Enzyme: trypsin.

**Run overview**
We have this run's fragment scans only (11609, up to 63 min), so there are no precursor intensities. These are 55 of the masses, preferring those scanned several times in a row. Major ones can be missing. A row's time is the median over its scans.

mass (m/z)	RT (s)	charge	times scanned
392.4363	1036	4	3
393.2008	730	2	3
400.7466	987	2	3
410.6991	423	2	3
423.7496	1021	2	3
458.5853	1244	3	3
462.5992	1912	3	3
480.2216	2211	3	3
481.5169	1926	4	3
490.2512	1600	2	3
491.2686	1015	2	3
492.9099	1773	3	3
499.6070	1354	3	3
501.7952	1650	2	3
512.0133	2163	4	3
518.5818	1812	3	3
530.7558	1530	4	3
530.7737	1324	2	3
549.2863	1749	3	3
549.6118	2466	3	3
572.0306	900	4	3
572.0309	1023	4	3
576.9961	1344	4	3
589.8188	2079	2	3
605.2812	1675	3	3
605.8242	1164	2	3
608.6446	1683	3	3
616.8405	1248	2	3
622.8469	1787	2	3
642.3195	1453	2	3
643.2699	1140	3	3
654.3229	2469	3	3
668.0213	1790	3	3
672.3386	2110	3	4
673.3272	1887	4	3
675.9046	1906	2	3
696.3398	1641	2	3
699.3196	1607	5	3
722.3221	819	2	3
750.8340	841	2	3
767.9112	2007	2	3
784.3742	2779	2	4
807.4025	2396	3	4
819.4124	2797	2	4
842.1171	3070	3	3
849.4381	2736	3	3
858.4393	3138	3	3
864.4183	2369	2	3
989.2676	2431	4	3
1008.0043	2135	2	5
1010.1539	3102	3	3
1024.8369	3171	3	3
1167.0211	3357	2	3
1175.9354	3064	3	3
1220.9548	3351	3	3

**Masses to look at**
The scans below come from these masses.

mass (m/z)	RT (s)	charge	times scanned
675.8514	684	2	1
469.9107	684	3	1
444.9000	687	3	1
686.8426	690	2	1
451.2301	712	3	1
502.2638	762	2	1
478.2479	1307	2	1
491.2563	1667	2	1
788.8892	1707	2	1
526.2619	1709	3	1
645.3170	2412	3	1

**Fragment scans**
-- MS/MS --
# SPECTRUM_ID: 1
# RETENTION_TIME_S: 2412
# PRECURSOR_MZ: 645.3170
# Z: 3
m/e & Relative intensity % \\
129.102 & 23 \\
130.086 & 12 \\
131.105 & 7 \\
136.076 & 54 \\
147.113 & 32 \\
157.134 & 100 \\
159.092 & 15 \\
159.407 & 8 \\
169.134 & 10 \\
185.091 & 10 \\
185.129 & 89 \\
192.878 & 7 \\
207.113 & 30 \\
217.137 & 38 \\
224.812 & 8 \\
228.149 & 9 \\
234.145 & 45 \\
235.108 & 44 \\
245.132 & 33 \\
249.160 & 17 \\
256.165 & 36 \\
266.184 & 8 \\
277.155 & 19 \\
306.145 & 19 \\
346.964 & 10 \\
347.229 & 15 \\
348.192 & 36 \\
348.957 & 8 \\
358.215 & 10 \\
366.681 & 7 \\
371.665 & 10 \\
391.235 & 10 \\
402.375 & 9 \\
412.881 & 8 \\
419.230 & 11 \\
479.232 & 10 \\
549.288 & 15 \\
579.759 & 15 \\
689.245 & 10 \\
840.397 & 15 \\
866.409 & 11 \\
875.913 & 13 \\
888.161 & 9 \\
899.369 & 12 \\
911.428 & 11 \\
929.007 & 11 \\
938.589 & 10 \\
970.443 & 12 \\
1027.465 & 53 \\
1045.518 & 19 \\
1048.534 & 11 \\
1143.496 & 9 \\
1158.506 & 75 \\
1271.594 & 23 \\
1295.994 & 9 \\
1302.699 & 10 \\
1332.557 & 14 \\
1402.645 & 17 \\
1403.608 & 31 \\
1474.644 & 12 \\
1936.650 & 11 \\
Proposed peptide: LAAYLMLMGSPSQSDISK, carrying a sodium ion in place of a proton (+21.982 Da) at an undetermined site - 0.90
Fragment assignments:
129.102  y1-H2O
130.086  y1-NH3
136.076  Imm-Y
147.113  y1
157.134  a2
185.091  internal SP
185.129  b2
207.113  internal AY-CO
217.137  internal LM-CO
234.145  y2
235.108  internal AY
245.132  internal LM
249.160  internal YL-CO
256.165  b3
277.155  internal YL
306.145  internal AAY
347.229  y3
348.192  internal AYL
358.215  internal LML
391.235  a4
419.230  b4
479.232  internal AYLM
579.759  y11 2+
866.409  y16-H2O 2+
970.443  y9
1027.465  y10
1158.506  y11
1271.594  y12
1402.645  y13

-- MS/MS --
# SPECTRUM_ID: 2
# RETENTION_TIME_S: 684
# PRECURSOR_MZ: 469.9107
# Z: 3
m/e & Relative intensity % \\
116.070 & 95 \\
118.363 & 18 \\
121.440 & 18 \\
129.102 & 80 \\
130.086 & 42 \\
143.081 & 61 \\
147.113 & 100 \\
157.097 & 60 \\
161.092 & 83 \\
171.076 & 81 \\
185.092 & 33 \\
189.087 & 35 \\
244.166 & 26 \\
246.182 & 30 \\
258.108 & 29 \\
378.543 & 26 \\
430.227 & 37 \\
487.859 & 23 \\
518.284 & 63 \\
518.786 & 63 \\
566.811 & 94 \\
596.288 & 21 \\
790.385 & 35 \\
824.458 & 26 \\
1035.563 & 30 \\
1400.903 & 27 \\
Proposed peptide: STSPPNH[Carbamidomethyl]AEAIVK - 0.50 or STSPPNHAE[Carbamidomethyl]AIVK - 0.20
Fragment assignments for the leading candidate:
129.102  y1-H2O
130.086  y1-NH3
147.113  y1
157.097  internal SP-CO
161.092  a2
171.076  b2-H2O
185.092  internal SP
189.087  b2
246.182  y2
258.108  b3-H2O
518.284  y9 2+
518.786  y9 2+ isotope
566.811  y10 2+
824.458  y7
1035.563  y9

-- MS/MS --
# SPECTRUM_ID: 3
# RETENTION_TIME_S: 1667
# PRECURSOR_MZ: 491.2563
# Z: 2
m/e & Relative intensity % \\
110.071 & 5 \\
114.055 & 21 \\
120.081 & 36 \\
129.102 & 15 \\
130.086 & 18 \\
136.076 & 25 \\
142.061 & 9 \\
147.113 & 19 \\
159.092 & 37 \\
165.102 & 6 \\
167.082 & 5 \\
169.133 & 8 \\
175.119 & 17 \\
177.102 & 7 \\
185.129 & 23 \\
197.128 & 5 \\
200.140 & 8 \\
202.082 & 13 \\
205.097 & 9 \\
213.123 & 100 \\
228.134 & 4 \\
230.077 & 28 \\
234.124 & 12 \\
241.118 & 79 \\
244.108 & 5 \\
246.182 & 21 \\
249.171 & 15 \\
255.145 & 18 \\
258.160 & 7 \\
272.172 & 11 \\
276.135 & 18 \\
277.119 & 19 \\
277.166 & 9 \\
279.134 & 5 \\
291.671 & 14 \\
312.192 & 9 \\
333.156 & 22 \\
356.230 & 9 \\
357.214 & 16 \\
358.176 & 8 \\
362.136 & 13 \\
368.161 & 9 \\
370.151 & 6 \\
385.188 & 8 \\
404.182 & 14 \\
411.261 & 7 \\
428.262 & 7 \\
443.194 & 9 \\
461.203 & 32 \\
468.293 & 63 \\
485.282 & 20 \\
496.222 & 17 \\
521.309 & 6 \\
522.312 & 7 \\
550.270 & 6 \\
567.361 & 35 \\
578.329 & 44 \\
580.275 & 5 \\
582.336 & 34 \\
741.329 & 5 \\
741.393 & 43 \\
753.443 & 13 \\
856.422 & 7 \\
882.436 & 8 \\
Proposed peptide: [Delta:H(2)C(2)]-VDYGFQVK - 0.90
Fragment assignments:
120.081  Imm-F
129.102  y1-H2O
130.086  y1-NH3
136.076  Imm-Y
147.113  y1
177.102  internal GF-CO
200.140  internal QV-CO
205.097  internal GF
213.123  a2
228.134  internal QV
241.118  b2
246.182  y2
276.135  internal FQ
333.156  internal GFQ
356.230  y3-H2O
357.214  y3-NH3
368.161  internal YGF
404.182  b3
443.194  b4-H2O
461.203  b4
496.222  internal YGFQ
521.309  y4
578.329  y5
741.393  y6
856.422  y7

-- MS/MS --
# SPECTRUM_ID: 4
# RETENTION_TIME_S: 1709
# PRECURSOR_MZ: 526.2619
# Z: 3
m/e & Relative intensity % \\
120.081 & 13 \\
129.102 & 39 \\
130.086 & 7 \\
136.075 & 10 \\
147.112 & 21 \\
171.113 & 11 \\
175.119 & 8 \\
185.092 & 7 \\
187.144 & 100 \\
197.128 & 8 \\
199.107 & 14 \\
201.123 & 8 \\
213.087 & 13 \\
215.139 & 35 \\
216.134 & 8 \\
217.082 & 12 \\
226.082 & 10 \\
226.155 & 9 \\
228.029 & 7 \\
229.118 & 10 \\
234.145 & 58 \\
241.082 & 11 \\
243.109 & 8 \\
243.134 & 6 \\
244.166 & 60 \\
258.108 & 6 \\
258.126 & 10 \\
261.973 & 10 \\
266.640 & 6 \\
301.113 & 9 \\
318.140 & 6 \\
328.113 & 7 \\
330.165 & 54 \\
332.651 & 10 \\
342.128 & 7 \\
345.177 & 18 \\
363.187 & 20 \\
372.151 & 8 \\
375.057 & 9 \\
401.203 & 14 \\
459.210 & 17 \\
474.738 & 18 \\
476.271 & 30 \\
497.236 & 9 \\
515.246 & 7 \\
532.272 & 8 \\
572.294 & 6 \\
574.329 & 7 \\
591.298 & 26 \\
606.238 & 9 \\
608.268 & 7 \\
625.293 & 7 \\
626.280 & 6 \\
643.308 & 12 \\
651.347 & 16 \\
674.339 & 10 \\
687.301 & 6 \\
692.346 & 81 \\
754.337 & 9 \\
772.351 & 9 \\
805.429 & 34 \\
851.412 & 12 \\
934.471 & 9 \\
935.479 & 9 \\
Proposed peptide: TLDANQEITDLESK - 0.99
Fragment assignments:
129.102  y1-H2O
130.086  y1-NH3
147.112  y1
187.144  a2
197.128  b2-H2O
201.123  internal LD-CO
215.139  b2
216.134  y2-H2O
217.082  internal TD
229.118  internal LD
234.145  y2
243.109  internal NQ
243.134  internal EI
258.108  internal QE
301.113  internal DAN
330.165  b3
345.177  y3-H2O
363.187  y3
372.151  internal NQE
401.203  b4
459.210  internal EITD
476.271  y4
497.236  b5-H2O
515.246  b5
591.298  y5
625.293  b6-H2O
626.280  b6-NH3
643.308  b6
674.339  y6-H2O
692.346  y6
754.337  b7-H2O
772.351  b7
805.429  y7
934.471  y8
935.479  y8 isotope

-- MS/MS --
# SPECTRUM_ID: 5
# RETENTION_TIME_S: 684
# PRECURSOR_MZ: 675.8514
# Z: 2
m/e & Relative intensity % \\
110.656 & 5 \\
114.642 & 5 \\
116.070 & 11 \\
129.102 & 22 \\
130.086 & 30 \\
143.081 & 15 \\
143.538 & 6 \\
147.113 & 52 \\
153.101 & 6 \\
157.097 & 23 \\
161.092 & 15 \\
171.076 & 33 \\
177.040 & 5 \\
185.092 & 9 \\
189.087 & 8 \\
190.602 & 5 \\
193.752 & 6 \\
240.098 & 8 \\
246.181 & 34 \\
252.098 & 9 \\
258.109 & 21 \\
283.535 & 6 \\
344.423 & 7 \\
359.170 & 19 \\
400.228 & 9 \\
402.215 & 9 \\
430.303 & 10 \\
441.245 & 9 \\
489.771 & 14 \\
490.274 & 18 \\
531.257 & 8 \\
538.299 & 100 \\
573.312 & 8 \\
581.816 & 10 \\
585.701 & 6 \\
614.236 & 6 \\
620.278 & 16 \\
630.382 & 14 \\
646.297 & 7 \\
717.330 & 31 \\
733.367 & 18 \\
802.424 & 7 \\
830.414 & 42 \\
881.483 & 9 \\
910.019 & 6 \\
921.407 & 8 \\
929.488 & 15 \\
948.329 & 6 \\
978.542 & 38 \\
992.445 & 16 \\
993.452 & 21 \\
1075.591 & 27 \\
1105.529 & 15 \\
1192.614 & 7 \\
Proposed peptide: STSPPNHAEAIVK - 0.99
Fragment assignments:
129.102  y1-H2O
130.086  y1-NH3
147.113  y1
157.097  internal SP-CO
161.092  a2
171.076  b2-H2O
185.092  internal SP
189.087  b2
246.181  y2
258.109  b3-H2O
430.303  y4
441.245  y8 2+
489.771  y9 2+
490.274  y9 2+ isotope
538.299  y10 2+
581.816  y11 2+
620.278  internal PNHAEA
630.382  y6
646.297  internal PPNHAE
881.483  y8
921.407  b9
978.542  y9
992.445  b10
1075.591  y10
1105.529  b11

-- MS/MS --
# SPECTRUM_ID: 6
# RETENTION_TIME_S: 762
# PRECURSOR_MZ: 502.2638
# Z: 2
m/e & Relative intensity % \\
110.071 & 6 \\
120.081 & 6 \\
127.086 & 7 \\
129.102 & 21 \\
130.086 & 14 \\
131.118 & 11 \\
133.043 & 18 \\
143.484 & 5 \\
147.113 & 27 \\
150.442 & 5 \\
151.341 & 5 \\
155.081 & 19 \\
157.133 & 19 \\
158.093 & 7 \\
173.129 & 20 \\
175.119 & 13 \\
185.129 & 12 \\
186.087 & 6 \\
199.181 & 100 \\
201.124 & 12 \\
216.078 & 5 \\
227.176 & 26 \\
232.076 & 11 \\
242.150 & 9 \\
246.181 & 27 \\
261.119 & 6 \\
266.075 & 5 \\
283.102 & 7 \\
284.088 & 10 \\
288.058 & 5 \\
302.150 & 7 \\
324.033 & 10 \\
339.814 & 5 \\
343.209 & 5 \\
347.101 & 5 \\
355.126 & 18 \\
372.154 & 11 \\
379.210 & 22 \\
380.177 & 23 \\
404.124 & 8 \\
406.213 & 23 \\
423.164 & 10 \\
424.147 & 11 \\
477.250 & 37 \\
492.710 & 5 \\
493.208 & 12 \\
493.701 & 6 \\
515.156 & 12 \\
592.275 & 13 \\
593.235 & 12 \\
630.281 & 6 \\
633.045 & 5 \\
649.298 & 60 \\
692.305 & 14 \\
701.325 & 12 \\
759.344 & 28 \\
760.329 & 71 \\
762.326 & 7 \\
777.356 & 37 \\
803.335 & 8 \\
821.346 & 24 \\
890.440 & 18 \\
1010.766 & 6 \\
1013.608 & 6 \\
Proposed peptide: ILQGDAC[Carbamidomethyl]VK - 0.99
Fragment assignments:
129.102  y1-H2O
130.086  y1-NH3
133.043  Imm-C(cam)
147.113  y1
158.093  internal QG-CO
186.087  internal QG
199.181  a2
227.176  b2
232.076  internal AC[Carbamidomethyl]
242.150  internal LQ
246.181  y2
347.101  internal DAC[Carbamidomethyl]
372.154  internal QGDA
380.177  y7-H2O 2+
404.124  internal GDAC[Carbamidomethyl]
406.213  y3
477.250  y4
592.275  y5
649.298  y6
759.344  y7-H2O
760.329  y7-NH3
777.356  y7
890.440  y8

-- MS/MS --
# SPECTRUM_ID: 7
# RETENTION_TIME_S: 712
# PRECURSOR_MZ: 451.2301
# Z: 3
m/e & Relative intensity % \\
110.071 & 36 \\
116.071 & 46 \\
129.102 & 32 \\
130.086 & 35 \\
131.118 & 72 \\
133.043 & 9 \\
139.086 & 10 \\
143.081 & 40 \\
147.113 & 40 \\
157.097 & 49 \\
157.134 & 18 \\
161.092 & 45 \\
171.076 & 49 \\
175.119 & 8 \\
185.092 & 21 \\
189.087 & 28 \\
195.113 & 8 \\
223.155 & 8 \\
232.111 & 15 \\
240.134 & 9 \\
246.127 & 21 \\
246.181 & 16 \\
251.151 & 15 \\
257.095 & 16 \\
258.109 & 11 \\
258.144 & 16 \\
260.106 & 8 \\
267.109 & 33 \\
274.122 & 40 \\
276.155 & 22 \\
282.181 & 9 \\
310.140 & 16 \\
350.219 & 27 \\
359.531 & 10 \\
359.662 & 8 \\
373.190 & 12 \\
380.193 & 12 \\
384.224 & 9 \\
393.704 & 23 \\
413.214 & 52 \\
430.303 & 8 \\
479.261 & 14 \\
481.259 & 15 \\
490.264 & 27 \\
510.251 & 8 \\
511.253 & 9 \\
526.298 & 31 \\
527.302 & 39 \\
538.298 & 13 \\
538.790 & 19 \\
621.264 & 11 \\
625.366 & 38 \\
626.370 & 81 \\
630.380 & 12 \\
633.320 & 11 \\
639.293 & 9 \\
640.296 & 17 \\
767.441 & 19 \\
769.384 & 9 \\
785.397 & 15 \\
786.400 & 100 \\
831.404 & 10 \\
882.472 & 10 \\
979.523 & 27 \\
Compared with scan 5, this peptide measures about 0.98 Da heavier. Recurring here: scan 5's b2, y1, y2, y4 and y6. Moved by the same mass, divided by the ion's charge: that scan's y8 to 882.472, y9 to 979.523, y9 2+ to 490.264, y10 2+ to 538.790.
Proposed peptide: STSPPN[Deamidated]HAEAIVK - 0.90
Fragment assignments:
110.071  Imm-H
129.102  y1-H2O
130.086  y1-NH3
147.113  y1
161.092  a2
171.076  b2-H2O
189.087  b2
246.181  y2
258.109  b3-H2O
310.140  internal PPN[Deamidated]
359.531  y10 3+
384.224  y7 2+
430.303  y4
481.259  y9-H2O 2+
490.264  y9 2+
538.790  y10 2+
621.264  internal PN[Deamidated]HAEA
630.380  y6
767.441  y7
882.472  y8
979.523  y9

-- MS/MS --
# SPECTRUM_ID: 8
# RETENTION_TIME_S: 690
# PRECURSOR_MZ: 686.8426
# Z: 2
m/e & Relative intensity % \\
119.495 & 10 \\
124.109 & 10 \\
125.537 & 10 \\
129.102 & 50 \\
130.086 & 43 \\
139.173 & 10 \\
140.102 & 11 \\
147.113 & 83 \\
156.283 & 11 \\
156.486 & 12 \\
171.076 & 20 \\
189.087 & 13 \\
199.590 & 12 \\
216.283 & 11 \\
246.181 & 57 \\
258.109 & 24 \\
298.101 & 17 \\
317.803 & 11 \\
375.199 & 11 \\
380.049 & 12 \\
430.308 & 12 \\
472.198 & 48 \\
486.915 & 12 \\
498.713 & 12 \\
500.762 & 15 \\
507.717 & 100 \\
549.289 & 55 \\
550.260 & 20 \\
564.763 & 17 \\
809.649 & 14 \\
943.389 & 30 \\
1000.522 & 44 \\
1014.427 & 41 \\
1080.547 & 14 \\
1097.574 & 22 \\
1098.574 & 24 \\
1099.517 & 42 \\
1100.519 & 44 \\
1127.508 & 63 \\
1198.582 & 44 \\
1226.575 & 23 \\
Against scan 5, the neutral mass is about 21.98 Da heavier. Shared peaks include that scan's b2, y1, y2 and y4. Moved by the same mass, divided by the ion's charge: scan 5's b9 to 943.389, b10 to 1014.427, b11 to 1127.508, y9 to 1000.522, y9 2+ to 500.762.
Proposed peptide: STSPPNHAEAIVK + a sodium ion in place of a proton (+21.982 Da) (site open) - 0.90
Fragment assignments:
129.102  y1-H2O
130.086  y1-NH3
147.113  y1
171.076  b2-H2O
189.087  b2
246.181  y2
258.109  b3-H2O
430.308  y4
472.198  b9 2+
498.713  b10-H2O 2+
500.762  y9 2+
507.717  b10 2+
549.289  y10 2+
943.389  b9
1000.522  y9
1014.427  b10
1080.547  y10-NH3
1097.574  y10
1098.574  y10 isotope
1099.517  a11
1100.519  a11 isotope
1127.508  b11
1198.582  a12
1226.575  b12

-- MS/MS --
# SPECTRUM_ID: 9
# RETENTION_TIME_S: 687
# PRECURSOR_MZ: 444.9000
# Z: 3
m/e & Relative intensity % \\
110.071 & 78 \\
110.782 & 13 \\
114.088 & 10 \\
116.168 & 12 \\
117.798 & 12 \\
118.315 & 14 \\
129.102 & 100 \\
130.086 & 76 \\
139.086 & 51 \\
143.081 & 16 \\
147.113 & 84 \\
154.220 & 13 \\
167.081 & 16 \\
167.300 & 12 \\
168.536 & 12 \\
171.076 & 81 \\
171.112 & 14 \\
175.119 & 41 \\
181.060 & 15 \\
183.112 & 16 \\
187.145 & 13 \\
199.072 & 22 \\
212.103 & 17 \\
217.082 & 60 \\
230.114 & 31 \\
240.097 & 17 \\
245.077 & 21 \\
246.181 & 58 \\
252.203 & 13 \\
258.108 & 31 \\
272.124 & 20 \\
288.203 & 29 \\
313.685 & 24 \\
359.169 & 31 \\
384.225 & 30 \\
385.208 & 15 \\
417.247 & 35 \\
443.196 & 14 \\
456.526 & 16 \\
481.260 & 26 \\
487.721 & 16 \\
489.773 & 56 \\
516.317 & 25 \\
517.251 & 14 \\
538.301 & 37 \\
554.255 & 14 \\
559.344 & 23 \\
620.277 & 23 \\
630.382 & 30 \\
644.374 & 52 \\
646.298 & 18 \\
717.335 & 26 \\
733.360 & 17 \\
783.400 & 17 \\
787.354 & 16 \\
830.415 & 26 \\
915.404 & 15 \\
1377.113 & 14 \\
Relative to scan 5, this peptide measures about 18.01 Da lighter. Recurring here: that scan's y1, y2, y6, y9 2+ and y10 2+. Shifted by that mass: scan 5's b2 to 171.076.
Proposed peptide: ST[Dehydrated]SPPNHAEAIVK - 0.50 or S[Dehydrated]TSPPNHAEAIVK - 0.30 or STS[Dehydrated]PPNHAEAIVK - 0.05
Fragment assignments for the leading candidate:
110.071  Imm-H
129.102  y1-H2O
130.086  y1-NH3
143.081  a2
147.113  y1
171.076  b2
212.103  internal PN
230.114  a3
240.097  b3-H2O
246.181  y2
258.108  b3
272.124  internal AEA
384.225  y7 2+
385.208  internal AEAI
443.196  b9-H2O 2+
481.260  y9-NH3 2+
487.721  b10 2+
489.773  y9 2+
517.251  internal PPNHA
538.301  y10 2+
559.344  y5
620.277  internal PNHAEA
630.382  y6
646.298  internal PPNHAE

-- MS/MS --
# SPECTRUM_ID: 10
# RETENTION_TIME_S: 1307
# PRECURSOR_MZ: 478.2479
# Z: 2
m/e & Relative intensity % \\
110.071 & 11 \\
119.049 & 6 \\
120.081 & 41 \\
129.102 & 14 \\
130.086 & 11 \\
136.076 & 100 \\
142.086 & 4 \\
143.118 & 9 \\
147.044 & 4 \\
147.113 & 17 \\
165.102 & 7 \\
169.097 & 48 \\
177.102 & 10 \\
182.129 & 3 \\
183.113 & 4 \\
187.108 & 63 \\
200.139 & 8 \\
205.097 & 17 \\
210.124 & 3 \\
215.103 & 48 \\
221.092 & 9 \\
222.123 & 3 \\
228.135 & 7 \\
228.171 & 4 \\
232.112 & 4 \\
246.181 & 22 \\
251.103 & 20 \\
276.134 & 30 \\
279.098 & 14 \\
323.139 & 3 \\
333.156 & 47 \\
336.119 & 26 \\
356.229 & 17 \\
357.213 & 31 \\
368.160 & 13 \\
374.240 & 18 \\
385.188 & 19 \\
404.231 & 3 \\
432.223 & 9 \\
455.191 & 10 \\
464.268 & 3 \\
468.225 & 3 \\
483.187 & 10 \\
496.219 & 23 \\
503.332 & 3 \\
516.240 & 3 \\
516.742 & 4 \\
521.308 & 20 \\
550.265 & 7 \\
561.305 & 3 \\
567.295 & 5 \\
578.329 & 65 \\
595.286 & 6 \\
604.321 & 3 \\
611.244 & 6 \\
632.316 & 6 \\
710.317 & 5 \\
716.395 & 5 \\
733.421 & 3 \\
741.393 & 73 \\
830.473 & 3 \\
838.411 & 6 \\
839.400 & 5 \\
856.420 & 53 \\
Compared with scan 3, this peptide measures about 26.02 Da lighter. Recurring here: that scan's y1, y2, y4, y5, y6 and y7. Moved by the same mass: that scan's b2 to 215.103.
Proposed peptide: VDYGFQVK - 0.99
Fragment assignments:
120.081  Imm-F
129.102  y1-H2O
130.086  y1-NH3
136.076  Imm-Y
147.113  y1
177.102  internal GF-CO
187.108  a2
200.139  internal QV-CO
205.097  internal GF
215.103  b2
221.092  internal YG
228.135  internal QV
228.171  y2-H2O
246.181  y2
251.103  internal DY-CO
276.134  internal FQ
279.098  internal DY
333.156  internal GFQ
336.119  internal DYG
356.229  y3-H2O
357.213  y3-NH3
368.160  internal YGF
374.240  y3
432.223  internal GFQV
483.187  internal DYGF
496.219  internal YGFQ
521.308  y4
561.305  y5-NH3
578.329  y5
710.317  b6
741.393  y6
838.411  y7-H2O
839.400  y7-NH3
856.420  y7
Likely also present: NRDFVHFDDTSEPPTETVRK, 5+, precursor 478.83. Ions: y4 503.332, b5 632.316, y6 733.421, y7 830.473

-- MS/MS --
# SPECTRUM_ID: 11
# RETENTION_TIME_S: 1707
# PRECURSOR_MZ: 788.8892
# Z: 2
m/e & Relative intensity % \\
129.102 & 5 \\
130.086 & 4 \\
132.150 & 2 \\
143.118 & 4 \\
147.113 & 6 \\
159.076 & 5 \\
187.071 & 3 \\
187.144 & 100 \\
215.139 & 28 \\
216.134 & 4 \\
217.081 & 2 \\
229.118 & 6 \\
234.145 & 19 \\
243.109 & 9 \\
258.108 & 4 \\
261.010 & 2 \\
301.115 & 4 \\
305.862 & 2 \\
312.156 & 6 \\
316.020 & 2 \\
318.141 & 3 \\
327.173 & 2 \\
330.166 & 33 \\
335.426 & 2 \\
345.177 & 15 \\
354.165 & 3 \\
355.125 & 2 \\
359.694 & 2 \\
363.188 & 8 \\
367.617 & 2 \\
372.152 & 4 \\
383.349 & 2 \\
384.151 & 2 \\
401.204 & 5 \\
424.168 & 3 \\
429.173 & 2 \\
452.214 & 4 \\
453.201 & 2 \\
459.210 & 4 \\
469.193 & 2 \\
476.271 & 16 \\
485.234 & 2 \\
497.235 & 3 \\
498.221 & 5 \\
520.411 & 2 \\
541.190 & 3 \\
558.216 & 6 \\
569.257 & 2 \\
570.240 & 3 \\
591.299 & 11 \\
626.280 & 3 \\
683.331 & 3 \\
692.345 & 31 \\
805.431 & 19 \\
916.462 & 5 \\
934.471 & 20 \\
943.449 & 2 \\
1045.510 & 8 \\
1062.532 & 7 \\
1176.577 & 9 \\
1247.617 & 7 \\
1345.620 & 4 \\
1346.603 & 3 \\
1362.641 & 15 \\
Same neutral mass as scan 4, at another charge and at about the same time. Shared peaks include that scan's y1, y2, y3, y4, y5, y6, y7 and y8.
Proposed peptide: TLDANQEITDLESK - 0.99
Fragment assignments:
129.102  y1-H2O
130.086  y1-NH3
147.113  y1
159.076  internal DA-CO
187.071  internal DA
187.144  a2
215.139  b2
216.134  y2-H2O
217.081  internal TD
229.118  internal LD
234.145  y2
243.109  internal NQ
258.108  internal QE
301.115  internal DAN
312.156  b3-H2O
330.166  b3
345.177  y3-H2O
363.188  y3
372.152  internal NQE
401.204  b4
429.173  internal DANQ
459.210  internal EITD
476.271  y4
485.234  internal NQEI
497.235  b5-H2O
498.221  b5-NH3
591.299  y5
626.280  b6-NH3
692.345  y6
805.431  y7
916.462  y8-H2O
934.471  y8
1045.510  y9-NH3
1062.532  y9
1176.577  y10
1247.617  y11
1345.620  y12-NH3
1362.641  y12

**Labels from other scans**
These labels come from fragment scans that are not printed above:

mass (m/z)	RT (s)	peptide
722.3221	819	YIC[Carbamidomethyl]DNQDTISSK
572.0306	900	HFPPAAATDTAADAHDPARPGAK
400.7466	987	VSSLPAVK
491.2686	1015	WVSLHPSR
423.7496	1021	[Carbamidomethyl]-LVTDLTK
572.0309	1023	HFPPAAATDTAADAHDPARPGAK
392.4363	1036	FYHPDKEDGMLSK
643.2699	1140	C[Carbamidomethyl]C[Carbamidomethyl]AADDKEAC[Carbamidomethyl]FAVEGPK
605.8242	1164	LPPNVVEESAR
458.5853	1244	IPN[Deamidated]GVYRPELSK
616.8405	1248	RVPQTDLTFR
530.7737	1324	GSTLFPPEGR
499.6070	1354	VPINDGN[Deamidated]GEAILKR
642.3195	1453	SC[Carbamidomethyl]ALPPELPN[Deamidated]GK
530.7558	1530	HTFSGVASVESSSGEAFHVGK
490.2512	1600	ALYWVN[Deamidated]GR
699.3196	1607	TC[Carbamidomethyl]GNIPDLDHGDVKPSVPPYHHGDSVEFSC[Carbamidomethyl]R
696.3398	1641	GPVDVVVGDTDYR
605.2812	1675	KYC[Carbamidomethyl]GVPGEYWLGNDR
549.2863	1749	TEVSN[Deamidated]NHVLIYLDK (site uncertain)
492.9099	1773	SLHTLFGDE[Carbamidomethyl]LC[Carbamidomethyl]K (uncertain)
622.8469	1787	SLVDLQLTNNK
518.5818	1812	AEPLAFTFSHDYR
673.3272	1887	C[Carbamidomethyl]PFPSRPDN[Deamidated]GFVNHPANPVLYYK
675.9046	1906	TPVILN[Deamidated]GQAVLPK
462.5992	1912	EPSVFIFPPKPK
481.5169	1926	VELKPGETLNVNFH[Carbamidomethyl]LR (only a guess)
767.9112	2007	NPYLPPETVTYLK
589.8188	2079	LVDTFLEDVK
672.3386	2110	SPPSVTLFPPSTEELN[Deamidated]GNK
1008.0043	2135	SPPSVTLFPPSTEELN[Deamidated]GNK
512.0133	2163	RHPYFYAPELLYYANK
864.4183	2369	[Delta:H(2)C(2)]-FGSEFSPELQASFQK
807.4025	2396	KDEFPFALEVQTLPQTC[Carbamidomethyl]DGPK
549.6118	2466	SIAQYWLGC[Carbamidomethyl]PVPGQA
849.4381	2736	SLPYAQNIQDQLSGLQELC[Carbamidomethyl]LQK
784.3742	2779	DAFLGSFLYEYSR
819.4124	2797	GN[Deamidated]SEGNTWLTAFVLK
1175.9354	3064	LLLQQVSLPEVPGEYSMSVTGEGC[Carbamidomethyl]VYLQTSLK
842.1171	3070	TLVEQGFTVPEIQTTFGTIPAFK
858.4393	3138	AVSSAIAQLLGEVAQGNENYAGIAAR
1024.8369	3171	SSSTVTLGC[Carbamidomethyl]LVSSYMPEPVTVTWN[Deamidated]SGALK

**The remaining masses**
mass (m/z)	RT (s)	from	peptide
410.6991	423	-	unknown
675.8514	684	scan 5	STSPPNHAEAIVK
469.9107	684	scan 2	STSPPNH[Carbamidomethyl]AEAIVK (uncertain)
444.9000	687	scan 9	ST[Dehydrated]SPPNHAEAIVK (site uncertain)
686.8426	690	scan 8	STSPPNHAEAIVK with a sodium ion in place of a proton (+21.982 Da); the site is not settled
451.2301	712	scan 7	STSPPN[Deamidated]HAEAIVK
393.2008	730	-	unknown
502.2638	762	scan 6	ILQGDAC[Carbamidomethyl]VK
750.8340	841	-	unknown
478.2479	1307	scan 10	VDYGFQVK
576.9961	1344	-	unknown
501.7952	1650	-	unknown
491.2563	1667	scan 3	[Delta:H(2)C(2)]-VDYGFQVK
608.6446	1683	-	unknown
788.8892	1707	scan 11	TLDANQEITDLESK
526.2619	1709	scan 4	TLDANQEITDLESK
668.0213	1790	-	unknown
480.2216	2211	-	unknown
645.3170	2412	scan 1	LAAYLMLMGSPSQSDISK plus a sodium ion in place of a proton (+21.982 Da), site not determined
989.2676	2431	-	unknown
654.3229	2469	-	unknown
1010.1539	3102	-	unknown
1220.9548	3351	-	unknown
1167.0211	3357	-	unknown